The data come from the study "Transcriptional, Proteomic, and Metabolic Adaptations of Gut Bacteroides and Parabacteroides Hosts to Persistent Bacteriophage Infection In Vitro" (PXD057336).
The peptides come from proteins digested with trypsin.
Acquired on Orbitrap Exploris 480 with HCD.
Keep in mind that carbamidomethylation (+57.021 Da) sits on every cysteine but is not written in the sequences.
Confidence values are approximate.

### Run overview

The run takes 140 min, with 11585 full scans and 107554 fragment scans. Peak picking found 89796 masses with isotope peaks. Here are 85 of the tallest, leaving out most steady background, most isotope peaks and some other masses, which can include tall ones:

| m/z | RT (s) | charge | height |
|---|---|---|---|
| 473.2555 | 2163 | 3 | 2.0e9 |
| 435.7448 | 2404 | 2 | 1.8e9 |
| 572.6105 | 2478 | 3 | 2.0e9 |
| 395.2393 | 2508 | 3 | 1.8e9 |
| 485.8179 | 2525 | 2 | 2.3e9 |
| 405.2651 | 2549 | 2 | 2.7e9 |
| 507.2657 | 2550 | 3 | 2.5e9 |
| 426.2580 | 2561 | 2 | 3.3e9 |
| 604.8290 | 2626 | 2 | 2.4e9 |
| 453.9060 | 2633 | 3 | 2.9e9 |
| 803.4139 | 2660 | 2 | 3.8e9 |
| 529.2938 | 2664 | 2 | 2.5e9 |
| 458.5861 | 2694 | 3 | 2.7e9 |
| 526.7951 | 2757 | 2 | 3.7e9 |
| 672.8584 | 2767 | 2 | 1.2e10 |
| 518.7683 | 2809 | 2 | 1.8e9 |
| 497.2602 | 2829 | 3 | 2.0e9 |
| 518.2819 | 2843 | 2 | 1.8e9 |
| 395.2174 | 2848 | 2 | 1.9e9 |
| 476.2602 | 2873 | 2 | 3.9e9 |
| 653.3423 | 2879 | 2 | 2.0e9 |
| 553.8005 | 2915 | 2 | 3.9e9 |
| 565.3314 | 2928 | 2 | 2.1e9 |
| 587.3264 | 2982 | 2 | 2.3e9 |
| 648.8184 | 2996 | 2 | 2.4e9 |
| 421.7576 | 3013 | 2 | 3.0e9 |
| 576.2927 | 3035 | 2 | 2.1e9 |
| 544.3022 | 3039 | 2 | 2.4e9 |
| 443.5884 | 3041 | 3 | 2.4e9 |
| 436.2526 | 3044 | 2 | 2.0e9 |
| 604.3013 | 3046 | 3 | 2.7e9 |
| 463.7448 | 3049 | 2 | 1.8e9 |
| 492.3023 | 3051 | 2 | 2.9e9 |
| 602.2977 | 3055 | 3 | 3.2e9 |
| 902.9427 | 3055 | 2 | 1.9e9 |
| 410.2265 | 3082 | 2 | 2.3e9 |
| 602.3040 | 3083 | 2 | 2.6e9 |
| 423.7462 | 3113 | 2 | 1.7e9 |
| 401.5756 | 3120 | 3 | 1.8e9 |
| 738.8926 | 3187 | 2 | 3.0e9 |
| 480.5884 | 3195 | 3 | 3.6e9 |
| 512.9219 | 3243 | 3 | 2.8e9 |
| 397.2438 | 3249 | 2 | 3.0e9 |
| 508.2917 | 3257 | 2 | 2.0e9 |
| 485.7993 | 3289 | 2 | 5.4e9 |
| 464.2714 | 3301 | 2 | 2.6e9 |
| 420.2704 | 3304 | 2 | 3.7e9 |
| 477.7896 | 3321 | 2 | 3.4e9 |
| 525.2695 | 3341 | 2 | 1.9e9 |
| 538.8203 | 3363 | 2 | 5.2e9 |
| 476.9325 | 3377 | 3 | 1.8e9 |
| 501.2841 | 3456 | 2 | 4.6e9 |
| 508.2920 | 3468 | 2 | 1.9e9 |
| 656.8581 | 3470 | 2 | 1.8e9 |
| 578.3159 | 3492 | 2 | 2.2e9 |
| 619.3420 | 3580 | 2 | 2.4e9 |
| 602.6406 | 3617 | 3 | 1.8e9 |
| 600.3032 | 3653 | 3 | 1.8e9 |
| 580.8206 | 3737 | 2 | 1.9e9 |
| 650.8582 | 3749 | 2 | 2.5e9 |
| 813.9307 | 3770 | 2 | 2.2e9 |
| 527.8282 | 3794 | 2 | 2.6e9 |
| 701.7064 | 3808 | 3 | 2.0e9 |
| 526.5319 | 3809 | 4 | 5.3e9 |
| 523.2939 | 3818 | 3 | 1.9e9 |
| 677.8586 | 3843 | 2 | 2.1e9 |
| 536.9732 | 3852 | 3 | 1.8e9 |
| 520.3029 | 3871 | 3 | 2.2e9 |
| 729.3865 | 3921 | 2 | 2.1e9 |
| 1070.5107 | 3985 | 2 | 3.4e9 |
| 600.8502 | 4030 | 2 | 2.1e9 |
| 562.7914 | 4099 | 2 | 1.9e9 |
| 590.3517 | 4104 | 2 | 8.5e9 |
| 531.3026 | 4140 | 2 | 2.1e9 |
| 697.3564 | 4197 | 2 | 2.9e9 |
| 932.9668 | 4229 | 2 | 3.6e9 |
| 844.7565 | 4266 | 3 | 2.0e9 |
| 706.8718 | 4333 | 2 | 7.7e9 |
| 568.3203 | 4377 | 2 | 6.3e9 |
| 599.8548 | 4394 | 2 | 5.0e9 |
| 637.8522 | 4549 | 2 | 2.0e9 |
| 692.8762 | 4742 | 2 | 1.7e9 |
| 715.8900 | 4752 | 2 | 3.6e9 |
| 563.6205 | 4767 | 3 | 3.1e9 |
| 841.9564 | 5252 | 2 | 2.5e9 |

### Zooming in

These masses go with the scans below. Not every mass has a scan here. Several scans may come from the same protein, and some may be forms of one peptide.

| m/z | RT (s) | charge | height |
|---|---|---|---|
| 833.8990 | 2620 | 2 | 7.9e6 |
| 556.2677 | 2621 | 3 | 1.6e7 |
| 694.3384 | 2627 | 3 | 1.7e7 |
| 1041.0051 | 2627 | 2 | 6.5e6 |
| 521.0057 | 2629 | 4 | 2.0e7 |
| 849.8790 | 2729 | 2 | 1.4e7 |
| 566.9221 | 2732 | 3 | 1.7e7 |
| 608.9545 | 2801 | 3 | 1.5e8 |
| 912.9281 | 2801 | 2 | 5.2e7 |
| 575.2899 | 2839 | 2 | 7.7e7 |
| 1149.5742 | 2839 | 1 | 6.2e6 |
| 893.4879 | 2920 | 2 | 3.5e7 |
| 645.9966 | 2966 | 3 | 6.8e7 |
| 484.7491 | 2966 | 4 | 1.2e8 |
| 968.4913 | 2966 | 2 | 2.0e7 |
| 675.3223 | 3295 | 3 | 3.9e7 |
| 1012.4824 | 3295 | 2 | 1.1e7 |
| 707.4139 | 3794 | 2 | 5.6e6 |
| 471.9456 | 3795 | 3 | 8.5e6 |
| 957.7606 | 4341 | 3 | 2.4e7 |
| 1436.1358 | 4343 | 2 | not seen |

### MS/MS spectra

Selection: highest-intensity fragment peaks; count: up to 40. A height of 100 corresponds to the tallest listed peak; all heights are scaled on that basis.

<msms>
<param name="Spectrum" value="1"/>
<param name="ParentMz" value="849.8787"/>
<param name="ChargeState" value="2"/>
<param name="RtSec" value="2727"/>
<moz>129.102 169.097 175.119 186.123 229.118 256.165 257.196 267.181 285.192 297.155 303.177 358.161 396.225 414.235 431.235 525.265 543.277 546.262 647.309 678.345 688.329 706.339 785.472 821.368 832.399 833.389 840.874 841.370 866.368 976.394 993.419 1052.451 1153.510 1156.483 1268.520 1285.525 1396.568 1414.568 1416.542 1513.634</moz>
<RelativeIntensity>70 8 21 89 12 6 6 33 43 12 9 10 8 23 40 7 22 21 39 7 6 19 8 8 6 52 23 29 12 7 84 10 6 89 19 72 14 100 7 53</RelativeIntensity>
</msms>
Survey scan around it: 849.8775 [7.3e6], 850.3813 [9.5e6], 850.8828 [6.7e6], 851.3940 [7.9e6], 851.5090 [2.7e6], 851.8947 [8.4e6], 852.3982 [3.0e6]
Annotation:
| m/z | ion |
|---|---|
| 169.097 | b2-NH3 |
| 175.119 | y1 |
| 186.123 | b2 |
| 229.118 | internal-VE |
| 257.196 | a3 |
| 267.181 | b3-H2O |
| 285.192 | b3 |
| 303.177 | y2 |
| 358.161 | internal-VEE |
| 396.225 | b4-H2O |
| 414.235 | b4 |
| 431.235 | y3 |
| 525.265 | b5-H2O |
| 543.277 | b5 |
| 546.262 | y4 |
| 647.309 | y5 |
| 678.345 | a6 |
| 688.329 | b6-H2O |
| 706.339 | b6 |
| 821.368 | y12 2+ |
| 833.389 | y6 |
| 840.874 | precursor-H2O 2+ |
| 841.370 | precursor-NH3 2+ |
| 866.368 | b7 |
| 976.394 | y7-NH3 |
| 993.419 | y7 |
| 1052.451 | b8 |
| 1156.483 | y8 |
| 1268.520 | b10 |
| 1285.525 | y9 |
| 1414.568 | y10 |
| 1513.634 | y11 |
Suggested sequence: GKVEEYCWTDQQR
Chance of being right: 0.99

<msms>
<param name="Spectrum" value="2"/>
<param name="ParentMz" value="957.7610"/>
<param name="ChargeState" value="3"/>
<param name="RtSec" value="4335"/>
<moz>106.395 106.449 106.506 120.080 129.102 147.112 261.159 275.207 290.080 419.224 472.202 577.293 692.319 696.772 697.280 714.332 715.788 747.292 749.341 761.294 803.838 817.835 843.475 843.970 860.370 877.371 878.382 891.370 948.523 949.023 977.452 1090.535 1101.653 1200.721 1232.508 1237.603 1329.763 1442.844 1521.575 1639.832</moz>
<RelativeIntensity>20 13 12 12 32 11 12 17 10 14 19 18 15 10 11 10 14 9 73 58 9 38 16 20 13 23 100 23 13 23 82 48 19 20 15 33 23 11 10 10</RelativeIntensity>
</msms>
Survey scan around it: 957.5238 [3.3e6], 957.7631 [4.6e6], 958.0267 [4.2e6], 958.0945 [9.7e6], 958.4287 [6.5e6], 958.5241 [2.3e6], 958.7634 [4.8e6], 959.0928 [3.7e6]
Annotation:
| m/z | ion |
|---|---|
| 120.080 | immonium F |
| 129.102 | y1-H2O |
| 147.112 | y1 |
| 261.159 | internal-LF |
| 290.080 | internal-EC |
| 419.224 | y5 |
| 577.293 | y7 |
| 692.319 | y8 |
| 696.772 | b12 2+ |
| 697.280 | b12 2+ 13C |
| 749.341 | y9 |
| 761.294 | b13 2+ |
| 817.835 | b14 2+ |
| 860.370 | y10-H2O |
| 877.371 | b8 |
| 878.382 | y10 |
| 891.370 | b15 2+ |
| 977.452 | y11 |
| 1090.535 | y12 |
| 1232.508 | b11 |
| 1237.603 | y13 |
| 1521.575 | b13 |
Suggested sequence: LADCSSKDPEECELFLVEGDSAGGSAK
Chance of being right: 0.99
Probable second peptide in the scan: LDNELEVEDLKELVKK, charge 2, m/z 957.52; its peaks: y2 275.207, b4 472.202, b6 714.332, y9 1101.653, y10 1200.721, y11 1329.763, y12 1442.844, b14 1639.832

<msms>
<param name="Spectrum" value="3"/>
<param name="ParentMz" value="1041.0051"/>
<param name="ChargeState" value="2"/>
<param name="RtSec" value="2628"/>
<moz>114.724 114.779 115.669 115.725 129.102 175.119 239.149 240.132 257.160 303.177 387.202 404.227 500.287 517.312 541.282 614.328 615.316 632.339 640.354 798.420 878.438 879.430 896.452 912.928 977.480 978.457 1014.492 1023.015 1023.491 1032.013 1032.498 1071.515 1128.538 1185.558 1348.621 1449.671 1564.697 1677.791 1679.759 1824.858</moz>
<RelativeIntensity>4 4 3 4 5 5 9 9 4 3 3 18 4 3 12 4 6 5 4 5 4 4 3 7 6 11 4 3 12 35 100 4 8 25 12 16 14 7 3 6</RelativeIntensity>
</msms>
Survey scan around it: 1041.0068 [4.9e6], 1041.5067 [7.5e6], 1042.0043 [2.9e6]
Annotation:
| m/z | ion |
|---|---|
| 175.119 | y1 |
| 239.149 | b2-H2O |
| 240.132 | b2-NH3 |
| 257.160 | b2 |
| 303.177 | y2 |
| 387.202 | b3-NH3 |
| 404.227 | b3 |
| 500.287 | b4-NH3 |
| 517.312 | b4 |
| 541.282 | y4 |
| 614.328 | b5-H2O |
| 615.316 | b5-NH3 |
| 632.339 | b5 |
| 640.354 | y5 |
| 798.420 | y7 |
| 878.438 | b7-H2O |
| 879.430 | b7-NH3 |
| 896.452 | b7 |
| 912.928 | y17 2+ |
| 1014.492 | y9 |
| 1032.498 | precursor-NH3 2+ |
| 1071.515 | y10 |
| 1128.538 | y11 |
| 1185.558 | y12 |
| 1348.621 | y13 |
| 1449.671 | y14 |
| 1564.697 | y15 |
| 1677.791 | b16 |
| 1824.858 | y17 |
Suggested sequence: QKFIDTYGGGSESAVHTQR
Chance of being right: 0.99

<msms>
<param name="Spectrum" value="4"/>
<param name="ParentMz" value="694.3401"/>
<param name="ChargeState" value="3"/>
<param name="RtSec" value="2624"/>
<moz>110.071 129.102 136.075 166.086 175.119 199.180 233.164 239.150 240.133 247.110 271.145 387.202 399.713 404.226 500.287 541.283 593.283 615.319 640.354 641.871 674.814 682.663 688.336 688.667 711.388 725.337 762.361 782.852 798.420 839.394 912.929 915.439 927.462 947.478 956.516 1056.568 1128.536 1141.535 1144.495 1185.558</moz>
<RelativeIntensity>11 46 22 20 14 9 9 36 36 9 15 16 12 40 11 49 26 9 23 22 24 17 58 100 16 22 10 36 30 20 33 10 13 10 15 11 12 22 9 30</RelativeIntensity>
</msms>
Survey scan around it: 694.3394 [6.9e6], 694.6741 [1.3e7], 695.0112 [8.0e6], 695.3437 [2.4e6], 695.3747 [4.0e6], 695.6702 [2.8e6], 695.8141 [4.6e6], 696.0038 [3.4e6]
The same neutral mass as scan 3, at another charge and at about the same time. The peaks in common include scan 3's b3, y1, y4, y5, y7, y11, y12 and y17 2+.
Annotation:
| m/z | ion |
|---|---|
| 110.071 | immonium H |
| 136.075 | immonium Y |
| 175.119 | y1 |
| 239.150 | b2-H2O |
| 240.133 | b2-NH3 |
| 271.145 | y4 2+ |
| 387.202 | b3-NH3 |
| 399.713 | y7 2+ |
| 404.226 | b3 |
| 500.287 | b4-NH3 |
| 541.283 | y4 |
| 593.283 | y12 2+ |
| 640.354 | y5 |
| 674.814 | y13 2+ |
| 688.336 | precursor-H2O 3+ |
| 688.667 | precursor-NH3 3+ |
| 711.388 | y6 |
| 725.337 | y14 2+ |
| 782.852 | y15 2+ |
| 798.420 | y7 |
| 839.394 | b16 2+ |
| 912.929 | y17 2+ |
| 927.462 | y8 |
| 1128.536 | y11 |
| 1185.558 | y12 |
Suggested sequence: QKFIDTYGGGSESAVHTQR
Chance of being right: 0.99

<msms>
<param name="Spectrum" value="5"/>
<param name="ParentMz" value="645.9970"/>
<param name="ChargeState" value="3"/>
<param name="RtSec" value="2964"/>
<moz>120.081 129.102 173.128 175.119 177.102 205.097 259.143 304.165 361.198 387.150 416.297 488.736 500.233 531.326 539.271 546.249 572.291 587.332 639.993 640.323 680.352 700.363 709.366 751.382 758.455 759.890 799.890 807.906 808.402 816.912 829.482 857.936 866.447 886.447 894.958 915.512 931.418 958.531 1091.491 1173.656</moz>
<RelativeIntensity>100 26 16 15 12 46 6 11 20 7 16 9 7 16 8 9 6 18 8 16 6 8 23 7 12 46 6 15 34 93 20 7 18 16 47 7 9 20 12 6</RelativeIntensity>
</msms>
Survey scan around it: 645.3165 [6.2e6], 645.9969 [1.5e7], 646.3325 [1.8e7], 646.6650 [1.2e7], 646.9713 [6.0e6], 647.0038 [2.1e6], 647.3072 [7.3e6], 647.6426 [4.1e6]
Annotation:
| m/z | ion |
|---|---|
| 120.081 | immonium F |
| 175.119 | y1 |
| 177.102 | a2 |
| 205.097 | b2 |
| 304.165 | b3 |
| 416.297 | y3 |
| 531.326 | y4 |
| 587.332 | y10 2+ |
| 639.993 | precursor-H2O 3+ |
| 640.323 | precursor-NH3 3+ |
| 700.363 | y12-H2O 2+ |
| 709.366 | y12 2+ |
| 751.382 | y13-NH3 2+ |
| 758.455 | y6 |
| 759.890 | y13 2+ |
| 807.906 | y14-H2O 2+ |
| 808.402 | y14-NH3 2+ |
| 816.912 | y14 2+ |
| 829.482 | y7 |
| 857.936 | y15-NH3 2+ |
| 866.447 | y15 2+ |
| 886.447 | y16-NH3 2+ |
| 894.958 | y16 2+ |
| 958.531 | y8 |
| 1173.656 | y10 |
Suggested sequence: FGVNTEDSKEANIDKLR
Chance of being right: 0.99

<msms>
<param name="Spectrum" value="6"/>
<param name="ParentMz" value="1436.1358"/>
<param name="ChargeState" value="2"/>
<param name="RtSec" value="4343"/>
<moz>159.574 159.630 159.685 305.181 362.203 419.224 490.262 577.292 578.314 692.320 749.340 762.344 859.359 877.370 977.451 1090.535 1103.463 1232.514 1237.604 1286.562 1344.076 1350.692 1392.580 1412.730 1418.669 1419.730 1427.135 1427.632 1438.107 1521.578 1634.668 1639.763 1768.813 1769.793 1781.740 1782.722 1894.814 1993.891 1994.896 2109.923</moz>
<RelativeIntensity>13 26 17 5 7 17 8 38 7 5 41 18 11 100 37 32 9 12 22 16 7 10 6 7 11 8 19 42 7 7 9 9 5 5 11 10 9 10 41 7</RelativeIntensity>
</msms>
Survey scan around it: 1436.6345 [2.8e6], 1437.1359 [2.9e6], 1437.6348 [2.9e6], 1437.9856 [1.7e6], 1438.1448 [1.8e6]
Same neutral mass as scan 2, at another charge and at about the same time. The peaks in common include that scan's b13, y5, y7, y8, y9, y11, y12 and y13.
Annotation:
| m/z | ion |
|---|---|
| 305.181 | y3 |
| 362.203 | y4 |
| 419.224 | y5 |
| 490.262 | y6 |
| 577.292 | y7 |
| 692.320 | y8 |
| 749.340 | y9 |
| 762.344 | b7 |
| 859.359 | b8-H2O |
| 877.370 | b8 |
| 977.451 | y11 |
| 1090.535 | y12 |
| 1103.463 | b10 |
| 1232.514 | b11 |
| 1237.604 | y13 |
| 1286.562 | y24 2+ |
| 1344.076 | y25 2+ |
| 1350.692 | y14 |
| 1427.135 | precursor-H2O 2+ |
| 1427.632 | precursor-NH3 2+ |
| 1521.578 | b13 |
| 1634.668 | b14 |
| 1639.763 | y16 |
| 1768.813 | y17 |
| 1781.740 | b15 |
| 1894.814 | b16 |
| 1993.891 | b17 |
| 1994.896 | y19 |
| 2109.923 | y20 |
Suggested sequence: LADCSSKDPEECELFLVEGDSAGGSAK
Chance of being right: 0.99

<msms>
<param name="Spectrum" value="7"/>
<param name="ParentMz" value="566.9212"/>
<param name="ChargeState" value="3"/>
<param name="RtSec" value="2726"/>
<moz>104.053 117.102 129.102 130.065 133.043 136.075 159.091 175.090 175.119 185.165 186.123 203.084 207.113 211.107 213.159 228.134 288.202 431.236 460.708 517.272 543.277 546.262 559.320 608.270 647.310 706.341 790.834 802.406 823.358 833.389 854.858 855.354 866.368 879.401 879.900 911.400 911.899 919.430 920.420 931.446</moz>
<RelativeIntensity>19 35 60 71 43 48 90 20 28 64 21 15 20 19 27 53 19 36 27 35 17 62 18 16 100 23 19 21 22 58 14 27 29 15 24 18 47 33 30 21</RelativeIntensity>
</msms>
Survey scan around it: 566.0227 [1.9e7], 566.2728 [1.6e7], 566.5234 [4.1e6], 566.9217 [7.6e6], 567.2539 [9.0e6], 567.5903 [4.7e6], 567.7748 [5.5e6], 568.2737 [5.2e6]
The same neutral mass as scan 1, in a different charge state and at about the same time. The peaks in common include scan 1's b5, b6, b7, y1, y3, y4, y5 and y6.
Annotation:
| m/z | ion |
|---|---|
| 133.043 | immonium C(cam) |
| 136.075 | immonium Y |
| 159.091 | immonium W |
| 175.119 | y1 |
| 186.123 | b2 |
| 431.236 | y3 |
| 543.277 | b5 |
| 546.262 | y4 |
| 647.310 | y5 |
| 706.341 | b6 |
| 833.389 | y6 |
| 866.368 | b7 |
Suggested sequence: GKVEEYCWTDQQR
Chance of being right: 0.99

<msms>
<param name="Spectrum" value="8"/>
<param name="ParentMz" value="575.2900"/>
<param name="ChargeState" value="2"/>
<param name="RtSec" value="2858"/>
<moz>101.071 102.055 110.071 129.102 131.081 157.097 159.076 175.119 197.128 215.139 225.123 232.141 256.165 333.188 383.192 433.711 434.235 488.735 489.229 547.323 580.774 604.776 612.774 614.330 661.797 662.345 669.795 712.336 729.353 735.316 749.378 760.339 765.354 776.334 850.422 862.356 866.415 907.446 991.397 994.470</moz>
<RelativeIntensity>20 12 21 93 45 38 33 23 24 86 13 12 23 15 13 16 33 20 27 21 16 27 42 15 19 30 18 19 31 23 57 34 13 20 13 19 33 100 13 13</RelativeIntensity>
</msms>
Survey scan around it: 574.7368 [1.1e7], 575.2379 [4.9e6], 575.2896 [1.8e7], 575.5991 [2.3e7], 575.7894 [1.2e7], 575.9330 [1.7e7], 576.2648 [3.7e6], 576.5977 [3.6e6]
Annotation:
| m/z | ion |
|---|---|
| 102.055 | a1 |
| 175.119 | y1 |
| 215.139 | a2 |
| 225.123 | b2-H2O |
| 333.188 | y3 |
| 383.192 | b4-H2O |
| 434.235 | y4 |
| 547.323 | y5 |
| 662.345 | y6 |
| 749.378 | y7 |
| 850.422 | y8 |
| 907.446 | y9 |
Suggested sequence: EIGTSDITGTR
Chance of being right: 0.98

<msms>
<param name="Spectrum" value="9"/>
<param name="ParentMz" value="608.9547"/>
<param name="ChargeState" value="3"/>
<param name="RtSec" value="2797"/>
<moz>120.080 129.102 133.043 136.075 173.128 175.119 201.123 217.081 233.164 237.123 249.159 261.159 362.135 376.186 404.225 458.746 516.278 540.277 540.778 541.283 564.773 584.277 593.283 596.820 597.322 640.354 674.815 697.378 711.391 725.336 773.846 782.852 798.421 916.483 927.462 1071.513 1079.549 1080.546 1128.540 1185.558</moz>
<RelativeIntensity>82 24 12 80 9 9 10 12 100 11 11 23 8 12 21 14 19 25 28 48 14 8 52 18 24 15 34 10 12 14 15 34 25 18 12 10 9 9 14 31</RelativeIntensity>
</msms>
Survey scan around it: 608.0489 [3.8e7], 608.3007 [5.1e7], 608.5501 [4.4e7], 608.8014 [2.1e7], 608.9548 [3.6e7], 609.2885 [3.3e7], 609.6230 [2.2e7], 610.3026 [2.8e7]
Relative to scan 3, this peptide measures about 256.15 Da lighter. Recurring here: scan 3's y1, y4, y5, y7, y10, y11 and y12. Moved by the same mass: scan 3's b4 to 261.159 (b2 here), b5 to 376.186 (b3 here).
Annotation:
| m/z | ion |
|---|---|
| 120.080 | immonium F |
| 136.075 | immonium Y |
| 175.119 | y1 |
| 217.081 | internal-DT |
| 233.164 | a2 |
| 261.159 | b2 |
| 376.186 | b3 |
| 404.225 | y3 |
| 541.283 | y4 |
| 564.773 | y11 2+ |
| 584.277 | y12-H2O 2+ |
| 593.283 | y12 2+ |
| 640.354 | y5 |
| 674.815 | y13 2+ |
| 711.391 | y6 |
| 725.336 | y14 2+ |
| 773.846 | y15-H2O 2+ |
| 782.852 | y15 2+ |
| 798.421 | y7 |
| 927.462 | y8 |
| 1071.513 | y10 |
| 1128.540 | y11 |
| 1185.558 | y12 |
Suggested sequence: FIDTYGGGSESAVHTQR
Chance of being right: 0.99

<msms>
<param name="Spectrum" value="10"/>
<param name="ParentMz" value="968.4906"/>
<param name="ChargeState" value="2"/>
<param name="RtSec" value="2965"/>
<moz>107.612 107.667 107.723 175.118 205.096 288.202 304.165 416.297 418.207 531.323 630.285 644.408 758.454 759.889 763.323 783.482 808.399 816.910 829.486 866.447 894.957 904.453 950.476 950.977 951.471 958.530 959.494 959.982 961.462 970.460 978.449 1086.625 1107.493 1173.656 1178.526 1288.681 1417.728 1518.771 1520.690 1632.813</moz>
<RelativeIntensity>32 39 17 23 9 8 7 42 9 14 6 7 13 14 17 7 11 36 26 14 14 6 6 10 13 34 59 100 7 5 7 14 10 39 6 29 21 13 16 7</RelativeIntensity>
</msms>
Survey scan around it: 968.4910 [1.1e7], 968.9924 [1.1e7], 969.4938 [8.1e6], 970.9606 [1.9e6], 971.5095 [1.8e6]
The same neutral mass as scan 5, at another charge and at about the same time. Recurring here: scan 5's y6, y7, y8, y10, y13 2+, y14 2+, y15 2+ and y16 2+.
Annotation:
| m/z | ion |
|---|---|
| 175.118 | y1 |
| 205.096 | b2 |
| 288.202 | y2 |
| 304.165 | b3 |
| 416.297 | y3 |
| 418.207 | b4 |
| 531.323 | y4 |
| 630.285 | b6-H2O |
| 644.408 | y5 |
| 758.454 | y6 |
| 759.889 | y13 2+ |
| 763.323 | b7 |
| 808.399 | y14-NH3 2+ |
| 816.910 | y14 2+ |
| 829.486 | y7 |
| 866.447 | y15 2+ |
| 894.957 | y16 2+ |
| 958.530 | y8 |
| 959.982 | precursor-NH3 2+ |
| 978.449 | b9 |
| 1086.625 | y9 |
| 1107.493 | b10 |
| 1173.656 | y10 |
| 1178.526 | b11 |
| 1288.681 | y11 |
| 1417.728 | y12 |
| 1518.771 | y13 |
| 1520.690 | b14 |
| 1632.813 | y14 |
Suggested sequence: FGVNTEDSKEANIDKLR
Chance of being right: 0.99

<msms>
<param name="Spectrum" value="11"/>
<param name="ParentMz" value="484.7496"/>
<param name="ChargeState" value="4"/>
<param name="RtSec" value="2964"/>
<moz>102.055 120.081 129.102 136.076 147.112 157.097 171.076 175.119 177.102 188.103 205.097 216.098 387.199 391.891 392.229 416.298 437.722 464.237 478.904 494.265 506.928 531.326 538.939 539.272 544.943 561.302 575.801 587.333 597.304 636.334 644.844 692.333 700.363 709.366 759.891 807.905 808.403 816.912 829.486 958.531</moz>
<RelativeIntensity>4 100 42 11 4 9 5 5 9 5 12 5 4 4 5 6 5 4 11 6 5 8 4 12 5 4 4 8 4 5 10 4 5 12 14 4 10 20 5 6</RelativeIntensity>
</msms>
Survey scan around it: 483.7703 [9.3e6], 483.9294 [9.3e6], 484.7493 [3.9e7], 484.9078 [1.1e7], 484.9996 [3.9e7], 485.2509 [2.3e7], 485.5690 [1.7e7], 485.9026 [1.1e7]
The same neutral mass as scan 5, at another charge and at about the same time. Shared peaks include scan 5's y3, y4, y7, y8, y10 2+, y12 2+, y13 2+ and y14 2+.
Annotation:
| m/z | ion |
|---|---|
| 102.055 | immonium E |
| 120.081 | immonium F |
| 129.102 | internal-GV-CO |
| 157.097 | internal-GV |
| 175.119 | y1 |
| 177.102 | a2 |
| 188.103 | internal-NT-CO |
| 205.097 | b2 |
| 216.098 | internal-NT |
| 391.891 | y10 3+ |
| 392.229 | y10 3+ 13C |
| 416.298 | y3 |
| 506.928 | y13 3+ |
| 531.326 | y4 |
| 544.943 | y14 3+ |
| 587.333 | y10 2+ |
| 636.334 | y11-NH3 2+ |
| 644.844 | y11 2+ |
| 700.363 | y12-H2O 2+ |
| 709.366 | y12 2+ |
| 759.891 | y13 2+ |
| 807.905 | y14-H2O 2+ |
| 808.403 | y14-NH3 2+ |
| 816.912 | y14 2+ |
| 829.486 | y7 |
| 958.531 | y8 |
Suggested sequence: FGVNTEDSKEANIDKLR
Chance of being right: 0.99

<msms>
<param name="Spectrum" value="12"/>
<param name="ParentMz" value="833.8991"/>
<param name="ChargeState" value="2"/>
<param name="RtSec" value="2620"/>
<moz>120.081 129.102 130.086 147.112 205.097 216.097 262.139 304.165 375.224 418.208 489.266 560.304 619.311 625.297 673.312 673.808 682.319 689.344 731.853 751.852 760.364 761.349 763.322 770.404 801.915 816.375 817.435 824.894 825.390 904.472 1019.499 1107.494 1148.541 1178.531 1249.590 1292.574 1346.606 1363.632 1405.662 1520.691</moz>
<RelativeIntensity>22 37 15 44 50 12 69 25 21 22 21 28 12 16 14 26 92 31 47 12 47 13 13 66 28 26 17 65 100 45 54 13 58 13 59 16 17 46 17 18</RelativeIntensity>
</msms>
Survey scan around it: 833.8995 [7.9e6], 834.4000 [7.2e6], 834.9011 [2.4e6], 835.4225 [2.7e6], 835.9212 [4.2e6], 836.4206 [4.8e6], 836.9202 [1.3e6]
Against scan 10, this peptide measures about 269.18 Da lighter. Recurring here: that scan's b2, b3, b4, b7, b10, b11 and b14. Shifted by that mass: scan 10's y3 to 147.112 (y1 here), y4 to 262.139 (y2 here), y5 to 375.224 (y3 here), y6 to 489.266 (y4 here), y7 to 560.304 (y5 here).
Annotation:
| m/z | ion |
|---|---|
| 120.081 | immonium F |
| 129.102 | y1-H2O |
| 130.086 | y1-NH3 |
| 147.112 | y1 |
| 205.097 | b2 |
| 216.097 | internal-NT |
| 262.139 | y2 |
| 304.165 | b3 |
| 375.224 | y3 |
| 418.208 | b4 |
| 489.266 | y4 |
| 560.304 | y5 |
| 625.297 | y11 2+ |
| 673.312 | y12-H2O 2+ |
| 673.808 | y12-NH3 2+ |
| 682.319 | y12 2+ |
| 689.344 | y6 |
| 731.853 | y13 2+ |
| 760.364 | y14 2+ |
| 763.322 | b7 |
| 817.435 | y7 |
| 824.894 | precursor-H2O 2+ |
| 825.390 | precursor-NH3 2+ |
| 904.472 | y8 |
| 1019.499 | y9 |
| 1107.494 | b10 |
| 1148.541 | y10 |
| 1178.531 | b11 |
| 1249.590 | y11 |
| 1292.574 | b12 |
| 1346.606 | y12-NH3 |
| 1363.632 | y12 |
| 1405.662 | b13 |
| 1520.691 | b14 |
Suggested sequence: FGVNTEDSKEANIDK
Chance of being right: 0.99

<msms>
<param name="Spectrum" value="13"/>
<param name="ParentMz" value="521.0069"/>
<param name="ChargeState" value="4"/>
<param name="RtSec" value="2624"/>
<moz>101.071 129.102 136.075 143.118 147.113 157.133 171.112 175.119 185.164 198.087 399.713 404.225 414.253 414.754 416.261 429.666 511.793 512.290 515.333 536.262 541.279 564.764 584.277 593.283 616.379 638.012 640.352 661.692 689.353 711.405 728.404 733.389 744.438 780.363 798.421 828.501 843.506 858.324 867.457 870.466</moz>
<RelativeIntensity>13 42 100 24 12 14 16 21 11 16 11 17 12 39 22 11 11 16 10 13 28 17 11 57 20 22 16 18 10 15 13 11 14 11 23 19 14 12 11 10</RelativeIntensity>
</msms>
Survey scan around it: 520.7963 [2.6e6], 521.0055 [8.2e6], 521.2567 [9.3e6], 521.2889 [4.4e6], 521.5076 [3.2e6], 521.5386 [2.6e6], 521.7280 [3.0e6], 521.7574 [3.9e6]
The same neutral mass as scan 4, at another charge and at about the same time. Shared peaks include that scan's b3, y1, y4, y5, y7, y7 2+ and y12 2+.
Annotation:
| m/z | ion |
|---|---|
| 101.071 | a1 |
| 136.075 | immonium Y |
| 143.118 | internal-AV-CO |
| 171.112 | internal-AV |
| 175.119 | y1 |
| 399.713 | y7 2+ |
| 404.225 | b3 |
| 536.262 | y10 2+ |
| 541.279 | y4 |
| 584.277 | y12-H2O 2+ |
| 593.283 | y12 2+ |
| 640.352 | y5 |
| 733.389 | b6 |
| 798.421 | y7 |
Suggested sequence: QKFIDTYGGGSESAVHTQR
Chance of being right: 0.99

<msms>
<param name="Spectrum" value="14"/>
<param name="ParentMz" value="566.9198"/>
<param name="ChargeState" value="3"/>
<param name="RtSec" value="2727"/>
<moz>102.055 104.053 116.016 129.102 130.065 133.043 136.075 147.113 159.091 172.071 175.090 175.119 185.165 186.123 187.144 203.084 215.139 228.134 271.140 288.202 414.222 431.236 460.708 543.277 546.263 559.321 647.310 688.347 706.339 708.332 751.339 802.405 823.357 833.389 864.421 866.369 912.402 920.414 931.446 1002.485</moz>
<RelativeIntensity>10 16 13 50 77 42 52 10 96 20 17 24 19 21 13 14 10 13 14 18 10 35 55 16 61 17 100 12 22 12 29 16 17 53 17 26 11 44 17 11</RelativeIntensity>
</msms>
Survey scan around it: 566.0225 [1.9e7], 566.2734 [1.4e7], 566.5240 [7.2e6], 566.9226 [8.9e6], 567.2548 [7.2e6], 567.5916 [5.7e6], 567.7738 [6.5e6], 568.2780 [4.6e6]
The same precursor as scan 7 and at about the same time. The peaks in common include that scan's b5, b6, b7, y1, y3, y4, y5 and y6.
Annotation:
| m/z | ion |
|---|---|
| 102.055 | immonium E |
| 133.043 | immonium C(cam) |
| 136.075 | immonium Y |
| 159.091 | immonium W |
| 175.119 | y1 |
| 186.123 | b2 |
| 431.236 | y3 |
| 543.277 | b5 |
| 546.263 | y4 |
| 647.310 | y5 |
| 706.339 | b6 |
| 833.389 | y6 |
| 866.369 | b7 |
Suggested sequence: GKVEEYCWTDQQR
Chance of being right: 0.99
Probable second peptide in the scan: MAENEGVDIR, charge 2, m/z 567.27; its peaks: b2 203.084, y2 288.202, y5 559.321, y7 802.405, y8 931.446, y9 1002.485

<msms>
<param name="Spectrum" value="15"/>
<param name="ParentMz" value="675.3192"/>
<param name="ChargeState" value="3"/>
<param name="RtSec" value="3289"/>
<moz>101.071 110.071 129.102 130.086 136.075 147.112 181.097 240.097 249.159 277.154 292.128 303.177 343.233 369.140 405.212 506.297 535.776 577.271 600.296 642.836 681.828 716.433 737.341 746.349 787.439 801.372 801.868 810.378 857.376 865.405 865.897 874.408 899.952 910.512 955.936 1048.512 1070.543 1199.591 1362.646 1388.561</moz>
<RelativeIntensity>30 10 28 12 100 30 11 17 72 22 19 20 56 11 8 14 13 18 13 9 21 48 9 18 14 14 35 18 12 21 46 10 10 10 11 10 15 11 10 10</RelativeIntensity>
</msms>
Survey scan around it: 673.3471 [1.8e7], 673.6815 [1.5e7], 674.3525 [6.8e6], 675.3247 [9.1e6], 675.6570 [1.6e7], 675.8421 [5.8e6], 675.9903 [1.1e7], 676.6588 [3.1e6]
Annotation:
| m/z | ion |
|---|---|
| 101.071 | immonium Q |
| 110.071 | immonium H |
| 129.102 | y1-H2O |
| 130.086 | y1-NH3 |
| 136.075 | immonium Y |
| 147.112 | y1 |
| 249.159 | a2 |
| 277.154 | b2 |
| 292.128 | internal-YQ |
| 343.233 | y3 |
| 405.212 | b3 |
| 506.297 | y4 |
| 535.776 | y9 2+ |
| 600.296 | y10 2+ |
| 681.828 | y11 2+ |
| 716.433 | y6 |
| 737.341 | y12-H2O 2+ |
| 746.349 | y12 2+ |
| 801.372 | y13-H2O 2+ |
| 801.868 | y13-NH3 2+ |
| 810.378 | y13 2+ |
| 865.405 | y14-H2O 2+ |
| 865.897 | y14-NH3 2+ |
| 874.408 | y14 2+ |
| 910.512 | y8 |
| 955.936 | y15 2+ |
| 1070.543 | y9 |
| 1199.591 | y10 |
| 1362.646 | y11 |
| 1388.561 | b11-NH3 |
Suggested sequence: IYQQEYECGHPLYPVK
Chance of being right: 0.90

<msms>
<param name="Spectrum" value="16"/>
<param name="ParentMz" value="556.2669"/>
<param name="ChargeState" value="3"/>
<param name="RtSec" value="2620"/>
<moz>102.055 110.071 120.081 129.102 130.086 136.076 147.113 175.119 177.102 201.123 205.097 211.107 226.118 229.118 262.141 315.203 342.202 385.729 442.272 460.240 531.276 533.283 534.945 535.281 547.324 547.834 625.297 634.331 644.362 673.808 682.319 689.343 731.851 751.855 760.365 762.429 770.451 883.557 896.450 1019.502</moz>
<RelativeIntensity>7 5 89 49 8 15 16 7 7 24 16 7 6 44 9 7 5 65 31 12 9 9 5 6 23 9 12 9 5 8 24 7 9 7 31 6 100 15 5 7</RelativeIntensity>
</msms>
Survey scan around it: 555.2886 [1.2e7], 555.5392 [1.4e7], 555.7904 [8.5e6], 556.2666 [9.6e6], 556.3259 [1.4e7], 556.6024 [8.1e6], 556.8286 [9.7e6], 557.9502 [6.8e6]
Same neutral mass as scan 12, in a different charge state and at about the same time. Shared peaks include scan 12's y1, y2, y6, y9, y11 2+, y12 2+, y13 2+ and y14 2+.
Annotation:
| m/z | ion |
|---|---|
| 102.055 | immonium E |
| 120.081 | immonium F |
| 129.102 | y1-H2O |
| 130.086 | y1-NH3 |
| 147.113 | y1 |
| 177.102 | a2 |
| 205.097 | b2 |
| 262.141 | y2 |
| 625.297 | y11 2+ |
| 673.808 | y12-NH3 2+ |
| 682.319 | y12 2+ |
| 689.343 | y6 |
| 731.851 | y13 2+ |
| 760.365 | y14 2+ |
| 1019.502 | y9 |
Suggested sequence: FGVNTEDSKEANIDK
Chance of being right: 0.99

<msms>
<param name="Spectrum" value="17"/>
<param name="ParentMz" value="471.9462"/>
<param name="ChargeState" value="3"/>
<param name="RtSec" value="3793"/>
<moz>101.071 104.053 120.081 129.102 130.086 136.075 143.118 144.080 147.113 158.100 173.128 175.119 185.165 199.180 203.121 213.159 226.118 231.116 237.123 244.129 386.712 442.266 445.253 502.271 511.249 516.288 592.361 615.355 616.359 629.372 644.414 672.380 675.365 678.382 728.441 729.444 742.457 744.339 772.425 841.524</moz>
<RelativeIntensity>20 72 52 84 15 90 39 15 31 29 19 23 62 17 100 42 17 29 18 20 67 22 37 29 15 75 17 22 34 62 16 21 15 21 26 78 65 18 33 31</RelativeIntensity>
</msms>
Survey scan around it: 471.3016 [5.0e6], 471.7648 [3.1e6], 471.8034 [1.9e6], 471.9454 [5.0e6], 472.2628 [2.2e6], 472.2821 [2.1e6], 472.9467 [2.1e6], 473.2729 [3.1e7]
Annotation:
| m/z | ion |
|---|---|
| 101.071 | immonium Q |
| 104.053 | immonium M |
| 175.119 | y1 |
| 203.121 | a2 |
| 231.116 | b2 |
| 442.266 | internal-VVDK |
| 445.253 | y4 |
| 516.288 | y5 |
| 592.361 | y11 2+ |
| 629.372 | y6 |
| 672.380 | b6 |
| 742.457 | y7 |
| 841.524 | y8 |
Suggested sequence: MVVDKVILAAQAR
Chance of being right: 0.99

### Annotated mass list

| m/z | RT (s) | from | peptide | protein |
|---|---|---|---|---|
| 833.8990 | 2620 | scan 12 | FGVNTEDSKEANIDK | gyrB |
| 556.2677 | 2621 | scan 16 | FGVNTEDSKEANIDK | gyrB |
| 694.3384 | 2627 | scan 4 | QKFIDTYGGGSESAVHTQR | gyrB |
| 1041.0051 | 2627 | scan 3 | QKFIDTYGGGSESAVHTQR | gyrB |
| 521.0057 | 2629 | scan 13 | QKFIDTYGGGSESAVHTQR | gyrB |
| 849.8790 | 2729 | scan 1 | GKVEEYCWTDQQR | gyrB |
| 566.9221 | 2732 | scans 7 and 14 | GKVEEYCWTDQQR | gyrB |
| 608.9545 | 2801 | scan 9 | FIDTYGGGSESAVHTQR | gyrB |
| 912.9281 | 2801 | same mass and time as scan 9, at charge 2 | FIDTYGGGSESAVHTQR | gyrB |
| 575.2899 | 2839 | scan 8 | EIGTSDITGTR | gyrB |
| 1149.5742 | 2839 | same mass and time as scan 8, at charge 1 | EIGTSDITGTR | gyrB |
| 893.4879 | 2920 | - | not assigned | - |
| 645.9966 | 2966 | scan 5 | FGVNTEDSKEANIDKLR | gyrB |
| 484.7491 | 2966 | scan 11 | FGVNTEDSKEANIDKLR | gyrB |
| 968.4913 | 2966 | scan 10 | FGVNTEDSKEANIDKLR | gyrB |
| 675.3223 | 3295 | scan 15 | IYQQEYECGHPLYPVK | gyrB |
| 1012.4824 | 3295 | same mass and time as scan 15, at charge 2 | IYQQEYECGHPLYPVK | gyrB |
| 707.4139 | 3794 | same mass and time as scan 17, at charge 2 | MVVDKVILAAQAR | gyrB |
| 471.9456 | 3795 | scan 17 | MVVDKVILAAQAR | gyrB |
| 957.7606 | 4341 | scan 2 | LADCSSKDPEECELFLVEGDSAGGSAK | gyrB |
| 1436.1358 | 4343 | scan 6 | LADCSSKDPEECELFLVEGDSAGGSAK | gyrB |

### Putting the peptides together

- Scans 1, 2, 3, 4, 5, 6, 7, 8, 9, 10, 11, 12, 13, 14, 15, 16 and 17: 9 peptides of DNA gyrase subunit B (gyrB, A0A3E4KPK4, Bacteroides intestinalis). These scans cover residues 147-173, 382-394, 419-445, 490-506 and 557-588 of its 653 residues.